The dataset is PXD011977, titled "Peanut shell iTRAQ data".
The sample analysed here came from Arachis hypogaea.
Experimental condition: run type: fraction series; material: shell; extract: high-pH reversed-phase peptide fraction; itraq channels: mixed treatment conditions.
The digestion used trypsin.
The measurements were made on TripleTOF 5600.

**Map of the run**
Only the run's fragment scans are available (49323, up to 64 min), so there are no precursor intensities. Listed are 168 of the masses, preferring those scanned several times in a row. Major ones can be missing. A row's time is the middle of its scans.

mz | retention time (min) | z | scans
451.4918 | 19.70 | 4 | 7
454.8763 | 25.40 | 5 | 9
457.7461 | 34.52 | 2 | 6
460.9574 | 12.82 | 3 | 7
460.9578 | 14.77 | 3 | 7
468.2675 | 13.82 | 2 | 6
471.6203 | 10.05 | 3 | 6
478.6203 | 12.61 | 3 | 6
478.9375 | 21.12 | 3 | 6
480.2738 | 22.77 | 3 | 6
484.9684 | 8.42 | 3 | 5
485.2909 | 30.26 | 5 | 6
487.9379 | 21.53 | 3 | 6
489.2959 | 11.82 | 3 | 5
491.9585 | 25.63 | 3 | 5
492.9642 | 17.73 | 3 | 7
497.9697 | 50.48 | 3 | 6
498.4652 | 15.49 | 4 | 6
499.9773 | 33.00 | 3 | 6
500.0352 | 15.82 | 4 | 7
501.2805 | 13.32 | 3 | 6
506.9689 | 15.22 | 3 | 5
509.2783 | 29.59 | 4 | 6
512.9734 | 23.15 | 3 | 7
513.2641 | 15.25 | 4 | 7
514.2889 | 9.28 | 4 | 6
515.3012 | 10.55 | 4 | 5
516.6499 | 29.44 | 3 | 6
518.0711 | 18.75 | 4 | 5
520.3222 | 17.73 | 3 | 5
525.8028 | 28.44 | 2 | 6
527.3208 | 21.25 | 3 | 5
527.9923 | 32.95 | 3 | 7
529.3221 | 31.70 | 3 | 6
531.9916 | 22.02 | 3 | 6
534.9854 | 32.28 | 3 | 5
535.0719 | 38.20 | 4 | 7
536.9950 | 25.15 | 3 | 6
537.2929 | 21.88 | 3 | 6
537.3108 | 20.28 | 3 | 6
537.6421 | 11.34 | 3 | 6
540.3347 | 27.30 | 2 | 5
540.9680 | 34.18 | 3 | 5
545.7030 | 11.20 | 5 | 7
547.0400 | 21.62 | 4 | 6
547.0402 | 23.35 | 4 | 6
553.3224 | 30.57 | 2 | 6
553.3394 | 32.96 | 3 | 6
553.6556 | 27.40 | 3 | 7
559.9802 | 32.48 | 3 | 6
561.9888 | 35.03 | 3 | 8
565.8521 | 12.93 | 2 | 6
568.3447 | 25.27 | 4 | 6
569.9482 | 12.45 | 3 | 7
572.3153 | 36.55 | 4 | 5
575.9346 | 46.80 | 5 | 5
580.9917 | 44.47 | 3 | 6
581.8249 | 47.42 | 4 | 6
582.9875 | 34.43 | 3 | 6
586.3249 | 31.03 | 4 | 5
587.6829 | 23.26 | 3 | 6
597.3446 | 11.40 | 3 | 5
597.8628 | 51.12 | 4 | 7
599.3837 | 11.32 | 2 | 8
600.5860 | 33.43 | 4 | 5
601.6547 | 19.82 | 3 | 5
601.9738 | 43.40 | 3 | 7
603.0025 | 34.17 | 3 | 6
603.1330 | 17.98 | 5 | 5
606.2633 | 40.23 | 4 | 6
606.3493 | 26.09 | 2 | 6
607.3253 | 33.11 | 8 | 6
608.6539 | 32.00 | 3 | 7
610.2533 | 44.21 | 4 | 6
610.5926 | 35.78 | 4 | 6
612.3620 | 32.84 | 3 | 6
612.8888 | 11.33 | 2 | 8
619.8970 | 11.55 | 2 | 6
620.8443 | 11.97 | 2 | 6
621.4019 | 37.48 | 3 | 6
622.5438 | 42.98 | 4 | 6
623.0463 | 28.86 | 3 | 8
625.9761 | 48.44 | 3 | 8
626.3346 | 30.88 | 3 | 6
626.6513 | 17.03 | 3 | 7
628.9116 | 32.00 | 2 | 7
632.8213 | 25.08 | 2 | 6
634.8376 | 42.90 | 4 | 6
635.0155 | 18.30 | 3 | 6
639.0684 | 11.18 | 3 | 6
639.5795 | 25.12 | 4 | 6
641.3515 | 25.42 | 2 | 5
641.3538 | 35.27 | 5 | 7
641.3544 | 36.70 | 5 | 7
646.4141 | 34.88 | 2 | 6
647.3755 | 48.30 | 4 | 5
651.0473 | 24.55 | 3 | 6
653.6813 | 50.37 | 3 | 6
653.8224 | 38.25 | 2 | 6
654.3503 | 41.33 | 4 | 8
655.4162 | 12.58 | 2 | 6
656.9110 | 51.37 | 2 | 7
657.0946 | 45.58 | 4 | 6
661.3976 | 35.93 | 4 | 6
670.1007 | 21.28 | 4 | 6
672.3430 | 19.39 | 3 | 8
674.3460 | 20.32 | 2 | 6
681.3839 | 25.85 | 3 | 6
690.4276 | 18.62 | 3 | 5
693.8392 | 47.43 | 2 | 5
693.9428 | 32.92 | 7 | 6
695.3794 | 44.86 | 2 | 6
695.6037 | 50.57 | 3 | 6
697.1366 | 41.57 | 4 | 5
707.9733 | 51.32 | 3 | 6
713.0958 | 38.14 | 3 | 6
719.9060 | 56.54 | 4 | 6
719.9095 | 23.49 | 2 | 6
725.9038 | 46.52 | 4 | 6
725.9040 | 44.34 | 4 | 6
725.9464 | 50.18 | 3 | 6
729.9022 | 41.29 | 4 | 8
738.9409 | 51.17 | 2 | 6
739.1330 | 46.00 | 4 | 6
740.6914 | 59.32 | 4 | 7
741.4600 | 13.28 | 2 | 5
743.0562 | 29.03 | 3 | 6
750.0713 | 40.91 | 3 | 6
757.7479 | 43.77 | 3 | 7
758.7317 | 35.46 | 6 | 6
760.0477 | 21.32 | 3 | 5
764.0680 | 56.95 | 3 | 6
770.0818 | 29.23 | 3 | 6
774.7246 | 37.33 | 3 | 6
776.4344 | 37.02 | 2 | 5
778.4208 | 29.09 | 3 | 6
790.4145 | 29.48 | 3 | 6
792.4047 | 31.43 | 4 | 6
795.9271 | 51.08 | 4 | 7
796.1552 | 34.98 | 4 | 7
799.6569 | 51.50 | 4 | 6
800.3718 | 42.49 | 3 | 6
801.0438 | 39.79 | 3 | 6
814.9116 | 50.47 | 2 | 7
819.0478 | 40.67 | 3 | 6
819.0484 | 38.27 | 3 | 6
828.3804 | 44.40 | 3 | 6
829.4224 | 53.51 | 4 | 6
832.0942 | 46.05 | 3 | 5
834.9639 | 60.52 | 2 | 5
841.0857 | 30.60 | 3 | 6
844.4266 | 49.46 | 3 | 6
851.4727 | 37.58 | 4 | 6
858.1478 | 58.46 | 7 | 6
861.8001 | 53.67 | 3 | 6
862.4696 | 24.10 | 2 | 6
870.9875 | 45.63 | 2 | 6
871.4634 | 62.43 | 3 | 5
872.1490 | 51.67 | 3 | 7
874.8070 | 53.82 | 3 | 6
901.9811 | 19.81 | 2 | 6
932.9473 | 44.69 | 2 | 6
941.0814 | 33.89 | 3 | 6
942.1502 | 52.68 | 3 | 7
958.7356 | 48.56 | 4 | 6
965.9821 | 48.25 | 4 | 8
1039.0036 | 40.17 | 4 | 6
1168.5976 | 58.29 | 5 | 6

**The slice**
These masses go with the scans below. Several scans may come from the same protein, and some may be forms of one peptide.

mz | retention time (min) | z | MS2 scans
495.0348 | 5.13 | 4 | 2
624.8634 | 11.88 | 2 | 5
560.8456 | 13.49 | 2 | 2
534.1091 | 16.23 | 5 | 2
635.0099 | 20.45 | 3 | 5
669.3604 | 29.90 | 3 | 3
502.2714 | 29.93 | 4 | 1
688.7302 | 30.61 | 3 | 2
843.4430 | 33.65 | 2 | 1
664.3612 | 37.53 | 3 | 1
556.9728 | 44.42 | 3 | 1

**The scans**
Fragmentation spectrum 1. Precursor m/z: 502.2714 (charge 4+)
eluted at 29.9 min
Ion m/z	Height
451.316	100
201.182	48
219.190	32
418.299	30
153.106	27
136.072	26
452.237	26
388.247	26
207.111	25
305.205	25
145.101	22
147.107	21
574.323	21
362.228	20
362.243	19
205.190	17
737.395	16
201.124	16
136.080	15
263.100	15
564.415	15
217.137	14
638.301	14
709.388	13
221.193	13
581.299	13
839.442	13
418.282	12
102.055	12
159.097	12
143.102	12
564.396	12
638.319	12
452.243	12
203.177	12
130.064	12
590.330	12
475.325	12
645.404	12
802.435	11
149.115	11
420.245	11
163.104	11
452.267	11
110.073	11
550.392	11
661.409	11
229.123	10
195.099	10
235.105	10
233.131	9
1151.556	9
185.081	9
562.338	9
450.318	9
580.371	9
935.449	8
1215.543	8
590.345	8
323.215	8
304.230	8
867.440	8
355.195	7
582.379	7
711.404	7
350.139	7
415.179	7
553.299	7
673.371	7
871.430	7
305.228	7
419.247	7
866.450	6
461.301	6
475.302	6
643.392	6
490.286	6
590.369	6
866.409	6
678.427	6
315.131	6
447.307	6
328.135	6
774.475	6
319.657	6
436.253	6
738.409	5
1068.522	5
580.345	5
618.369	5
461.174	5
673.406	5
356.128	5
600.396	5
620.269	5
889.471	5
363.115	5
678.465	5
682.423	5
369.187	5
What each peak is:
- 451.32: y1 +K(+304.21)
- 564.40: y2 +L
- 452.24: b1 +(+304.21)-M(+15.99)
- 581.30: b2 +E
- 638.32: b3 +G
- 866.41: b5 +VE
- 1215.54: b8 +SFD
- 661.41: y3-NH3
- 935.45: b6-H2O
- 553.30: a2
- 102.06: imm. E
Candidate peptides: {"(+304.21)-M(+15.99)EGVESFDINLK(+304.21)": 0.99}

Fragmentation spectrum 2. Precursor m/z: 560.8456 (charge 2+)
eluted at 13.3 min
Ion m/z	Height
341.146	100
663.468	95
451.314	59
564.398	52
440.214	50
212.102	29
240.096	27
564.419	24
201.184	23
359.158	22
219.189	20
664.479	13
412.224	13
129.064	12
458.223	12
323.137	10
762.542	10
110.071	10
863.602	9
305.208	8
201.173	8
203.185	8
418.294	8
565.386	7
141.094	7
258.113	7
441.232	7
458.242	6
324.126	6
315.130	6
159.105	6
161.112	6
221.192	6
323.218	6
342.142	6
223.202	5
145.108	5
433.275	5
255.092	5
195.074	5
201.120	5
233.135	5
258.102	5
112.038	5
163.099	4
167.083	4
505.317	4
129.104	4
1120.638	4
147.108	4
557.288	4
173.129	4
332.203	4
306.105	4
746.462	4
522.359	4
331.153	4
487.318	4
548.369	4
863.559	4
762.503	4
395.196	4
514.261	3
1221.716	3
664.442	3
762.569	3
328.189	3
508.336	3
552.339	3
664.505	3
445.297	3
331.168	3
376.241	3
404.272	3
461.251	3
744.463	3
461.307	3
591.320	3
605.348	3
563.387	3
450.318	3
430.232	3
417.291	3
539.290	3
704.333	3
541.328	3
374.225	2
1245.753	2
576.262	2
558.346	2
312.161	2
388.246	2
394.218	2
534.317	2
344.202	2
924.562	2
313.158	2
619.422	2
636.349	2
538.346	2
What each peak is:
- 451.31: y1 +K(+304.21)
- 564.40: y2 +L
- 663.47: y3 +V
- 762.54: y4 +V
- 863.60: y5 +T
- 258.11: b2 +(+42.01)-SQ
- 359.16: b3 +T
- 458.22: b4 +V
- 557.29: b5 +V
- 487.32: y6-H2O++
- 240.10: b2-H2O
- 341.15: b3-H2O
- 440.21: b4-H2O
- 539.29: b5-H2O
- 430.23: a4
- 552.34: precursor-NH3++
- 173.13: TV-CO internal
- 201.12: TV internal
Candidate peptides: {"(+42.01)-SQTVVLK(+304.21)": 0.99}

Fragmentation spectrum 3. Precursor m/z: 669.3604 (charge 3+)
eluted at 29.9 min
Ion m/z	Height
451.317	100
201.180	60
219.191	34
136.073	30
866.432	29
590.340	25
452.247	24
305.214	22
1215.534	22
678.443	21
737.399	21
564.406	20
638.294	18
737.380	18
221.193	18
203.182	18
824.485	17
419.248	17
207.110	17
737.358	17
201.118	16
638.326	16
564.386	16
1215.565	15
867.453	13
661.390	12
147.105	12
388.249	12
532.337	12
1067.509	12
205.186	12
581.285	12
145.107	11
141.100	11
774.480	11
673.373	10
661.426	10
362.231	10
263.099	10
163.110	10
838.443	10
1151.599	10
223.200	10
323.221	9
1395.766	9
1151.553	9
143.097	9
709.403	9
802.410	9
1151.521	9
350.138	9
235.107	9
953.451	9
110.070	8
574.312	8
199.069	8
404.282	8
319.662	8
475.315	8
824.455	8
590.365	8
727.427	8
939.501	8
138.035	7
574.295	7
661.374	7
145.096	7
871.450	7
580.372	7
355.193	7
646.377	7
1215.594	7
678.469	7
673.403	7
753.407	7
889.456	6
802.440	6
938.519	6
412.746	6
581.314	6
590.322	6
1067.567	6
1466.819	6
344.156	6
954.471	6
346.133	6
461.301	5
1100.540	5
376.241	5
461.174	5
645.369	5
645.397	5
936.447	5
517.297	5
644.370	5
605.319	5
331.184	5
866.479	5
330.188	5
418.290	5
Same neutral mass as scan 1, in a different charge state and at about the same time. Shared peaks include scan 1's b1, b2, b8, y1 and y2.
What each peak is:
- 451.32: y1 +K(+304.21)
- 564.41: y2 +L
- 678.44: y3 +N
- 452.25: b1 +(+304.21)-M(+15.99)
- 581.29: b2 +E
- 737.38: b4 +GV
- 866.43: b5 +E
- 953.45: b6 +S
- 1100.54: b7 +F
- 1215.57: b8 +D
- 661.43: y3-NH3
- 574.31: b3-CH4SO
- 889.46: b6-CH4SO
- 1151.55: b8-CH4SO
- 305.21: intact tag
Candidate peptides: {"(+304.21)-M(+15.99)EGVESFDINLK(+304.21)": 0.99}

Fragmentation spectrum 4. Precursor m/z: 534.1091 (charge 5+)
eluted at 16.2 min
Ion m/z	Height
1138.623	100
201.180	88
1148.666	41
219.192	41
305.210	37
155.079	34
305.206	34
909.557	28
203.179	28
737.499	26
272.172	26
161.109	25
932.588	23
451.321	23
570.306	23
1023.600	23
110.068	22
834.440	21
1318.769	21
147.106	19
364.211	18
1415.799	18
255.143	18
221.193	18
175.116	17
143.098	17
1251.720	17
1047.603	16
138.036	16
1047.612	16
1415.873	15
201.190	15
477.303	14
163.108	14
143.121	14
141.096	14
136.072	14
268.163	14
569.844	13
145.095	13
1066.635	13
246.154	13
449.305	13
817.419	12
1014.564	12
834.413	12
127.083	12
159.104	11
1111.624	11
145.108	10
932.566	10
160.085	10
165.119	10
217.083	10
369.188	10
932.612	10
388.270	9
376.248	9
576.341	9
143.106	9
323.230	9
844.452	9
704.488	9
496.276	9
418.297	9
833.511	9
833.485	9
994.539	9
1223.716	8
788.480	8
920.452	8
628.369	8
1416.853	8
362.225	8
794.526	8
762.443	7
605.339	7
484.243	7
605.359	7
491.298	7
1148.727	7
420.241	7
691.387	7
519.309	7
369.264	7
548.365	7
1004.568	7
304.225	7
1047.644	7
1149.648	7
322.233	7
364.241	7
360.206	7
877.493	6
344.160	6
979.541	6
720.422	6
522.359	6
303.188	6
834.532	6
What each peak is:
- 175.12: y1 +R
- 272.17: y2 +P
- 833.51: y4 +EK(+304.21)
- 932.59: y5 +V
- 1047.61: y6 +D
- 1148.67: y7 +T
- 1318.77: y9 +GL
- 1415.80: y10 +P
- 737.50: b1 +(+304.21)-K(+304.21)
- 369.26: b1++
- 794.53: b2 +G
- 909.56: b3 +D
- 1023.60: b4 +N
- 1138.62: b5 +D
- 1251.72: b6 +L
- 255.14: y2-NH3
- 1223.72: a6
- 268.16: LPG internal
- 305.21: intact tag
Candidate peptides: {"(+304.21)-K(+304.21)GDNDLPGLTDVEK(+304.21)PR": 0.99}

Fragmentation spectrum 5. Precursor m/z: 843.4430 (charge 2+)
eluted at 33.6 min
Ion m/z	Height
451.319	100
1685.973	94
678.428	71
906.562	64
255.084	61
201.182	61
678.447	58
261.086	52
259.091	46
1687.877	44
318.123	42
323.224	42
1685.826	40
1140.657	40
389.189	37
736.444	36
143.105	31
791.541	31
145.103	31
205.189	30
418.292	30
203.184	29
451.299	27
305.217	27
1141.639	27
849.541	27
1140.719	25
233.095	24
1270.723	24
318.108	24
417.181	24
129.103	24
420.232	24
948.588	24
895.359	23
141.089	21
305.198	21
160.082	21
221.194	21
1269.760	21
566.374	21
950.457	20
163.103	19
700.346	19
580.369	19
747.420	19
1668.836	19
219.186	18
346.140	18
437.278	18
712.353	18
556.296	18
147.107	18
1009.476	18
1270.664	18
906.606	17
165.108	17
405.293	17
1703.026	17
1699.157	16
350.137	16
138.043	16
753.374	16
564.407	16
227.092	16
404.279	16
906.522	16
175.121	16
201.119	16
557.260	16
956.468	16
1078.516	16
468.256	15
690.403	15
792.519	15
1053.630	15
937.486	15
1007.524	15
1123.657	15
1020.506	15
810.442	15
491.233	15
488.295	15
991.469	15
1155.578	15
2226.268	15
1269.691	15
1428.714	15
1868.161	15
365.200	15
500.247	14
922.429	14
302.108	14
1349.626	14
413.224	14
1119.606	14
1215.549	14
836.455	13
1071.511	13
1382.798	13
Against scan 1, this peptide measures about 320.19 Da lighter. Recurring here: scan 1's y1 and y2. Shifted by that mass: scan 1's b8 to 895.36.
What each peak is:
- 451.32: y1 +K(+304.21)
- 564.41: y2 +L
- 678.45: y3 +N
- 791.54: y4 +I
- 906.56: y5 +D
- 1053.63: y6 +F
- 1140.66: y7 +S
- 1269.69: y8 +E
- 261.09: b2 +ME
- 318.11: b3 +G
- 417.18: b4 +V
- 895.36: b8
- 233.10: a2
- 389.19: a4
Candidate peptides: {"MEGVESFDINLK(+304.21)": 0.99}

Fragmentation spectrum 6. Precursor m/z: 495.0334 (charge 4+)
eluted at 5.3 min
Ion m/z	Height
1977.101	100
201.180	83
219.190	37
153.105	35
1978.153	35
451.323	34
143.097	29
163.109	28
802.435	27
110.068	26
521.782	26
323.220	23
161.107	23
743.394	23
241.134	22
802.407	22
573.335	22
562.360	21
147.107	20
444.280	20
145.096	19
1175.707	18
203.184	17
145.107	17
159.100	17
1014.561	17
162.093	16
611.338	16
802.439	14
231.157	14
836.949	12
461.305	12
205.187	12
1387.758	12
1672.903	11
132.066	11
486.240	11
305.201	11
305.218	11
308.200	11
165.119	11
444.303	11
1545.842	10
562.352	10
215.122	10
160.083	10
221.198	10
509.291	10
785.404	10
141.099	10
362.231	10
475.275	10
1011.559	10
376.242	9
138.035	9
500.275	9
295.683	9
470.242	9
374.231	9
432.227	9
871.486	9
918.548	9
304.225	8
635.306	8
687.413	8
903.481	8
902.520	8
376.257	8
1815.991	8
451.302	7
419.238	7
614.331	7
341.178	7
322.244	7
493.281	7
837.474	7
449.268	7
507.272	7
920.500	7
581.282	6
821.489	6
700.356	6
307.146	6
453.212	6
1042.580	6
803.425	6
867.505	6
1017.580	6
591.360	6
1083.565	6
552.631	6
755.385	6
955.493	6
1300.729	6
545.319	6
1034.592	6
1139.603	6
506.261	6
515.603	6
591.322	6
What each peak is:
- 451.32: y1 +K(+304.21)
- 611.34: y2 +C(+57.02)
- 821.49: y4 +PL
- 918.55: y5 +P
- 1175.71: y7 +TR
- 1387.76: y9 +PD
- 461.31: b1 +(+304.21)-R
- 231.16: b1++
- 295.68: b2++ +E
- 687.41: b3 +P
- 802.44: b4 +D
- 903.48: b5 +T
- 573.34: b2-NH3
- 785.40: b4-NH3
- 521.78: b6-NH3++
- 1139.60: b7-NH3
- 755.39: b10-NH3++
- 562.36: a2
Candidate peptides: {"(+304.21)-REPDTRPPLC(+57.02)K(+304.21)": 0.99}

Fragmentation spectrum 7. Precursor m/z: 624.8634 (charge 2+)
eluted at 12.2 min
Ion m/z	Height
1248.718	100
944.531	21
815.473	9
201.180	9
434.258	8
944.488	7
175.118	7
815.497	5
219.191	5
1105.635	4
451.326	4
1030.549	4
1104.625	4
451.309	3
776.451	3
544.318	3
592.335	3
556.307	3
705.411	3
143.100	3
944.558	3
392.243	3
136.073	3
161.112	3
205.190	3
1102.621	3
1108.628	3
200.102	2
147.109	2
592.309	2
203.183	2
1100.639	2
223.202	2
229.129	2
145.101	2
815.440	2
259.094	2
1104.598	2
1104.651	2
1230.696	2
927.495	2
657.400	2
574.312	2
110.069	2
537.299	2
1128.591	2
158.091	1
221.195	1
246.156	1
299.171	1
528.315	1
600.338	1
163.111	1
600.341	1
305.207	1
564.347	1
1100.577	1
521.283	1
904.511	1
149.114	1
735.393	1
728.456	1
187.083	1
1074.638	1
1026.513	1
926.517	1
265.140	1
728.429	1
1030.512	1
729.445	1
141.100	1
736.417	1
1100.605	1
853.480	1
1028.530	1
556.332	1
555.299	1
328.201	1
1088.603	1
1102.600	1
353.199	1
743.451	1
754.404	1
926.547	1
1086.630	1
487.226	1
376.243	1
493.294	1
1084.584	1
What each peak is:
- 175.12: y1 +R
- 246.16: y2 +A
- 544.32: y5 +AQV
- 657.40: y6 +I
- 728.43: y7 +A
- 815.47: y8 +S
- 434.26: b1 +(+304.21)-E
- 521.28: b2 +S
- 592.34: b3 +A
- 705.41: b4 +I
- 776.45: b5 +A
- 904.51: b6 +Q
- 158.09: y1-NH3
- 229.13: y2-NH3
- 328.20: y3-NH3
- 574.31: b3-H2O
- 493.29: a2
- 1248.72: precursor
Candidate peptides: {"(+304.21)-ESAIAQVAR": 0.99}

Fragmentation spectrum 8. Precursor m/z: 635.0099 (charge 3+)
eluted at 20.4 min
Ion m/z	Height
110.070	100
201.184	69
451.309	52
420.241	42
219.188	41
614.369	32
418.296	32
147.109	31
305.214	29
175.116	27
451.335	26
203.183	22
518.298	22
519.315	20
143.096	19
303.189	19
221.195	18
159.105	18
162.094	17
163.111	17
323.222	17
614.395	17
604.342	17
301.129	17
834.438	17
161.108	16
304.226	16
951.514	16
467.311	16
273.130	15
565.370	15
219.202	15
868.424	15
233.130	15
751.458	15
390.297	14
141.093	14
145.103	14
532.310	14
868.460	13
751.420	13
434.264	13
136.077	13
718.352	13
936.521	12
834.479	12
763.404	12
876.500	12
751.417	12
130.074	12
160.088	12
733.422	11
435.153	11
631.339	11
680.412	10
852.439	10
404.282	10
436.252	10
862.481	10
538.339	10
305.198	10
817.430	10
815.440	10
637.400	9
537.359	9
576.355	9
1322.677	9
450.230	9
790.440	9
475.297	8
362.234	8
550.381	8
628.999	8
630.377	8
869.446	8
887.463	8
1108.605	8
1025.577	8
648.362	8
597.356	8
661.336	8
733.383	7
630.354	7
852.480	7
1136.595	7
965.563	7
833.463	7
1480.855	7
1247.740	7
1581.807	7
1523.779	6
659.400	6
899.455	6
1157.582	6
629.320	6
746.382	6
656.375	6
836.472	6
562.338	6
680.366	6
What each peak is:
- 175.12: y1 +R
- 763.40: y6
- 876.50: y7 +I
- 420.24: b1 +(+304.21)-D
- 519.32: b2 +V
- 656.38: b3 +H
- 899.46: b5 +EN
- 450.23: b5++
- 746.38: y6-NH3
- 733.38: y12-H2O++
- 1581.81: b11-H2O
- 629.00: precursor-H2O+++
- 629.32: precursor-NH3+++
- 110.07: imm. H
- 305.21: intact tag
Candidate peptides: {"(+304.21)-DVHENQIQFALER": 0.98}

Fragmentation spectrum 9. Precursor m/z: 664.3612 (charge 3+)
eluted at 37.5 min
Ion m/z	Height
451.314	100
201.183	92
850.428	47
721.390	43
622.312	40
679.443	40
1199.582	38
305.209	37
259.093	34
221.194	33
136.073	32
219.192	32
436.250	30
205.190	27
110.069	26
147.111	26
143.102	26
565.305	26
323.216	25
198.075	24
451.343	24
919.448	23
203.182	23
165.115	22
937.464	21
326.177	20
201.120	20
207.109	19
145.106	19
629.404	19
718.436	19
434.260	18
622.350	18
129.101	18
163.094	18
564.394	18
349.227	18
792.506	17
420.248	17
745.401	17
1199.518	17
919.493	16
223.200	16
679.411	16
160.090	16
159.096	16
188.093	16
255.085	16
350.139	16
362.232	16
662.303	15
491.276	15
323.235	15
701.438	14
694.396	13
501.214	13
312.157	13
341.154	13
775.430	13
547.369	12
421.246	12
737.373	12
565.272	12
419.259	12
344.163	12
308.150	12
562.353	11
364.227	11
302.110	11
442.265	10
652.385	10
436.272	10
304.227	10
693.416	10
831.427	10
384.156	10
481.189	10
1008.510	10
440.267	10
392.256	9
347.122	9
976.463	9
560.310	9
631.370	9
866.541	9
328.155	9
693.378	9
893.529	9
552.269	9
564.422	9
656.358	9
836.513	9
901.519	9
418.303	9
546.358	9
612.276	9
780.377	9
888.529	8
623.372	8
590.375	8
What each peak is:
- 451.31: y1 +K(+304.21)
- 564.39: y2 +L
- 679.44: y3 +N(+0.98)
- 792.51: y4 +I
- 436.25: b1 +(+304.21)-M
- 565.31: b2 +E
- 622.31: b3 +G
- 721.39: b4 +V
- 850.43: b5 +E
- 937.46: b6 +S
- 547.37: y2-NH3
- 919.45: b6-H2O
- 305.21: intact tag
Candidate peptides: {"(+304.21)-MEGVESFDIN(+0.98)LK(+304.21)": 0.85, "(+304.21)-MEGVESFDINLK(+304.21) via the M+1 peak": 0.10}
The 1 Da shift has two readings: isotope or deamidation.

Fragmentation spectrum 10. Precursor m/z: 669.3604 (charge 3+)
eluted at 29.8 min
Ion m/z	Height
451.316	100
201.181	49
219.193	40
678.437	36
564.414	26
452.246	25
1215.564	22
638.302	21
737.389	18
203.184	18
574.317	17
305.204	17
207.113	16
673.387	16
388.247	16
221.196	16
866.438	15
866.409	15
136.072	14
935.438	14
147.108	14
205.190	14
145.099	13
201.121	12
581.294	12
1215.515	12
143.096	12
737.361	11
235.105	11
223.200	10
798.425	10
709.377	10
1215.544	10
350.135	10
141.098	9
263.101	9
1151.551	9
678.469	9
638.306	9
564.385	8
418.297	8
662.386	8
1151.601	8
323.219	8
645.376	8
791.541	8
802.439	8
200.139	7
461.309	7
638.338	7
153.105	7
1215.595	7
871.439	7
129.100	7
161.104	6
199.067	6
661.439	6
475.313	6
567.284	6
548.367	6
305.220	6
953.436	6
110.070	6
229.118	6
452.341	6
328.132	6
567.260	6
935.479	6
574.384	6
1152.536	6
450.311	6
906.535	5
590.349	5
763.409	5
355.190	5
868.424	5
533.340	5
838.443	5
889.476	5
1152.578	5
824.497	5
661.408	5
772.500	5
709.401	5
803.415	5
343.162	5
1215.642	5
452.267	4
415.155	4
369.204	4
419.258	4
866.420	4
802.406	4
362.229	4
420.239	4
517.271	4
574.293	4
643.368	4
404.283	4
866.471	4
Same precursor as scan 3 and at about the same time. The peaks in common include that scan's b1, b2, b4, b5, b6, b8, y1 and y3.
What each peak is:
- 451.32: y1 +K(+304.21)
- 678.44: y3 +NL
- 791.54: y4 +I
- 452.25: b1 +(+304.21)-M(+15.99)
- 581.29: b2 +E
- 638.31: b3 +G
- 737.39: b4 +V
- 866.42: b5 +E
- 953.44: b6 +S
- 1215.54: b8 +FD
- 661.41: y3-NH3
- 935.44: b6-H2O
- 1151.55: b8-CH4SO
- 709.38: a4
- 343.16: DIN internal
- 350.14: SFD internal
Candidate peptides: {"(+304.21)-M(+15.99)EGVESFDINLK(+304.21)": 0.99}

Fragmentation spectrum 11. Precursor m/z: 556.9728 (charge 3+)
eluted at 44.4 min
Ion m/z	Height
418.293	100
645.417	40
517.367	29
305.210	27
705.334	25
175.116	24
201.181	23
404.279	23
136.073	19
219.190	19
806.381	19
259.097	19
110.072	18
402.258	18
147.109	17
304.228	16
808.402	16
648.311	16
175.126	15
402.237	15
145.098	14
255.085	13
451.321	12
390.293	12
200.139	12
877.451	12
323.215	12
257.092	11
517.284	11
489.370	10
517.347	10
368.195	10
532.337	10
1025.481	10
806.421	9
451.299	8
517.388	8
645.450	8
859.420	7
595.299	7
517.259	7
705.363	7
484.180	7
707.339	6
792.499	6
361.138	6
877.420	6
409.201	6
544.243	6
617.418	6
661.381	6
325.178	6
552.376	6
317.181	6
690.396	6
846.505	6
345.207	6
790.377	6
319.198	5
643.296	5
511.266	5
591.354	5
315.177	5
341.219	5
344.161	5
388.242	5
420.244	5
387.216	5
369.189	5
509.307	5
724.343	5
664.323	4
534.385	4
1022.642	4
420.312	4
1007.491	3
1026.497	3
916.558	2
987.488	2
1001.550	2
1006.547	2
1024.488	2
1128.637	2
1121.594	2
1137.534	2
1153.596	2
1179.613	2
What each peak is:
- 175.12: y1 +R
- 648.31: y5
- 705.33: y6 +G
- 806.38: y7 +T
- 877.42: y8 +A
- 1024.49: y9 +F
- 418.29: b1 +(+304.21)-L
- 517.37: b2 +V
- 645.42: b3 +Q
- 792.50: b4 +F
- 344.16: y6-H2O++
- 859.42: y8-H2O
- 846.51: b5-NH3
- 489.37: a2
- 617.42: a3
- 305.21: intact tag
Candidate peptides: {"(+304.21)-LVQFATGMDNIR": 0.99}

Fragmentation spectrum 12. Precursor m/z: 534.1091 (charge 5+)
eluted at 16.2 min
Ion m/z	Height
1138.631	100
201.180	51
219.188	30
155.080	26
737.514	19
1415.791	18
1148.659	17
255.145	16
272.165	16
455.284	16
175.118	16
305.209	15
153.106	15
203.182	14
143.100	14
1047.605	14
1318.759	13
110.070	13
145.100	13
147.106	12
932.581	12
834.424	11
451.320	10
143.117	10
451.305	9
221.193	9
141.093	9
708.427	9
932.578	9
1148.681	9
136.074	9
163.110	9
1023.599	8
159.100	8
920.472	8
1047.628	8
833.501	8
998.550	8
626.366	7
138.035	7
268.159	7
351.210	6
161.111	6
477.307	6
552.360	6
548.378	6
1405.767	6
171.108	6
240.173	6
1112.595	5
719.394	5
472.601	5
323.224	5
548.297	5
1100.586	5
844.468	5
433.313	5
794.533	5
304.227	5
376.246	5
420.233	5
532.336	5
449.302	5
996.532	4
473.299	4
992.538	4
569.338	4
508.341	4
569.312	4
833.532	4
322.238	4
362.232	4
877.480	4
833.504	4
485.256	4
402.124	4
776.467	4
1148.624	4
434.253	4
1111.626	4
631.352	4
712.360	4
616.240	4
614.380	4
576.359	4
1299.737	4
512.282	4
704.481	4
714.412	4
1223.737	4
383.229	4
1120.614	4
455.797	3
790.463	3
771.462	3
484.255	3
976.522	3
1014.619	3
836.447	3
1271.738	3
The same precursor as scan 4 and at about the same time. The peaks in common include scan 4's b5, y1, y4, y5, y6, y7, y9 and y10.
What each peak is:
- 175.12: y1 +R
- 704.48: y3 +K(+304.21)P
- 833.50: y4 +E
- 932.58: y5 +V
- 1047.61: y6 +D
- 1148.66: y7 +T
- 1318.76: y9 +GL
- 1415.79: y10 +P
- 737.51: b1 +(+304.21)-K(+304.21)
- 794.53: b2 +G
- 455.28: b3++ +D
- 1023.60: b4 +N
- 1138.63: b5 +D
- 626.37: b6++ +L
- 1405.77: b8 +PG
- 255.15: y2-NH3
- 1120.61: b5-H2O
- 402.12: GDND internal
Candidate peptides: {"(+304.21)-K(+304.21)GDNDLPGLTDVEK(+304.21)PR": 0.99}

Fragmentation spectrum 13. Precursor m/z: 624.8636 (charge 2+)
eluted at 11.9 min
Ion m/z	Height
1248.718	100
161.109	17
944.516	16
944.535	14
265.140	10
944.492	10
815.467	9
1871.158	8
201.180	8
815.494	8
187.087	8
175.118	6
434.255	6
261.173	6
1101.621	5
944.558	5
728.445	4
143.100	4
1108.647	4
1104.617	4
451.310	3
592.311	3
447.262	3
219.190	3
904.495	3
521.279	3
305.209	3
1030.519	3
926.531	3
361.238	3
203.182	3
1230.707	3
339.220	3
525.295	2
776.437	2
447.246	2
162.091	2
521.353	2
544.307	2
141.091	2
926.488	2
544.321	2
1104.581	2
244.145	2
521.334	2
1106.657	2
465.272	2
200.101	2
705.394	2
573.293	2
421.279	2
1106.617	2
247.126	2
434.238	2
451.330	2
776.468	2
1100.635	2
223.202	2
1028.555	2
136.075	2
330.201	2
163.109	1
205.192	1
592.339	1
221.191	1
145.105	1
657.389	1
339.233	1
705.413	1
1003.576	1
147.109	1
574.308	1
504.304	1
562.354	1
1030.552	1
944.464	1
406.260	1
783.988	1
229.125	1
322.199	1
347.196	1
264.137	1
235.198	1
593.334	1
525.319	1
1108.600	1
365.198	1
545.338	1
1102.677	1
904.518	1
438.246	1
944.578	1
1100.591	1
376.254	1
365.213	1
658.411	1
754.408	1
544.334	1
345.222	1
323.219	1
Same precursor as scan 7 and at about the same time. Recurring here: scan 7's b2, b4, b5, b6, y1, y5, y7 and y8.
What each peak is:
- 175.12: y1 +R
- 345.22: y3 +VA
- 544.32: y5 +AQ
- 728.45: y7 +AI
- 815.47: y8 +S
- 434.26: b1 +(+304.21)-E
- 521.28: b2 +S
- 705.41: b4 +AI
- 776.44: b5 +A
- 904.50: b6 +Q
- 1003.58: b7 +V
- 574.31: b3-H2O
- 406.26: a1
- 1248.72: precursor
- 305.21: intact tag
Candidate peptides: {"(+304.21)-ESAIAQVAR": 0.90}

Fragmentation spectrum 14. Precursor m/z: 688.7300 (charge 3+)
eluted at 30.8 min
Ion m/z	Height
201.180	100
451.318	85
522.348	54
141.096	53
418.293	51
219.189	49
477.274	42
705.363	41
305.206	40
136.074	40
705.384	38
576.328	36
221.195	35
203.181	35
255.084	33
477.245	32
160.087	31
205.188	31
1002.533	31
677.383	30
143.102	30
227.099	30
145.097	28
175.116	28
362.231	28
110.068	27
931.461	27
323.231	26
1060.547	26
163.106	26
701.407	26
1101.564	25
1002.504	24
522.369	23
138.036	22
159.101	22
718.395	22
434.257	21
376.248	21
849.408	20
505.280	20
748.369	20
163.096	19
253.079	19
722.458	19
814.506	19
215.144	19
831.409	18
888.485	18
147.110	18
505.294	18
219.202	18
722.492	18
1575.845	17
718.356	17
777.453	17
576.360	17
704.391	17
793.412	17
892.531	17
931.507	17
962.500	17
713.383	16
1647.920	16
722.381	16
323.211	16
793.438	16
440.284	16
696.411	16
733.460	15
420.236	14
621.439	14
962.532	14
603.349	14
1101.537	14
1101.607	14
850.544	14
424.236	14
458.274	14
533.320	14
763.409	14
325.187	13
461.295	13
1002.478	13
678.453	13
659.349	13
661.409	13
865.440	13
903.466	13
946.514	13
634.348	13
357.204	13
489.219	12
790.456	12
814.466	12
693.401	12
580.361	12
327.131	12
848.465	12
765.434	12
What each peak is:
- 451.32: y1 +K(+304.21)
- 522.35: y2 +A
- 722.46: y4 +TV
- 850.54: y5 +Q
- 362.23: b1 +(+304.21)-G
- 576.33: b3 +N(+0.98)V
- 705.36: b4 +Q(+0.98)
- 931.46: b6 +PE
- 1002.50: b7 +A
- 1101.56: b8 +V
- 903.47: a6
Candidate peptides: {"(+304.21)-GN(+0.98)VQ(+0.98)PEAVLQTVAK(+304.21)": 0.95}

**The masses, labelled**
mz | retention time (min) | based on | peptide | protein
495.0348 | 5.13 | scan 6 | (+304.21)-REPDTRPPLC(+57.02)K(+304.21) | Methyltransferase (A0A445AF18)
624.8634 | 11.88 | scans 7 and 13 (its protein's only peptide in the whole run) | (+304.21)-ESAIAQVAR | DUF642 domain-containing protein (A0A445CVZ8) (rests on one peptide)
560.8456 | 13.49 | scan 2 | (+42.01)-SQTVVLK(+304.21) | HMA domain-containing protein (A0A445AH09)
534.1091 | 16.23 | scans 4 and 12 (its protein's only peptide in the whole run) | (+304.21)-K(+304.21)GDNDLPGLTDVEK(+304.21)PR | 40S ribosomal protein S6 (A0A445DR26) (rests on one peptide)
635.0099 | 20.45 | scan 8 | (+304.21)-DVHENQIQFALER | Methyltransferase (A0A445AF18)
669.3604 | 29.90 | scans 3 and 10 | (+304.21)-M(+15.99)EGVESFDINLK(+304.21) | HMA domain-containing protein (A0A445AH09)
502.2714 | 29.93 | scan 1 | (+304.21)-M(+15.99)EGVESFDINLK(+304.21) | HMA domain-containing protein (A0A445AH09)
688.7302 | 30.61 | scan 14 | (+304.21)-GN(+0.98)VQ(+0.98)PEAVLQTVAK(+304.21) | HMA domain-containing protein (A0A445AH09)
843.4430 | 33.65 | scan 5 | MEGVESFDINLK(+304.21) | HMA domain-containing protein (A0A445AH09)
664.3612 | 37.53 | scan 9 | (+304.21)-MEGVESFDIN(+0.98)LK(+304.21) | HMA domain-containing protein (A0A445AH09)
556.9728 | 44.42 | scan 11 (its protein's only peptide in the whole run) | (+304.21)-LVQFATGMDNIR | asparagine--tRNA ligase (A0A445ES10) (rests on one peptide)

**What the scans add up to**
- Scans 1, 2, 3, 5, 9, 10 and 14: 3 peptides of HMA domain-containing protein (Ahy_B02g059710, A0A445AH09). These scans cover residues 3-9, 28-39 and 47-60 of its 141 residues.
- Scans 6 and 8: 2 peptides of Methyltransferase (Ahy_B02g058662, A0A445AF18). These scans cover residues 321-333 and 441-451 of its 684 residues.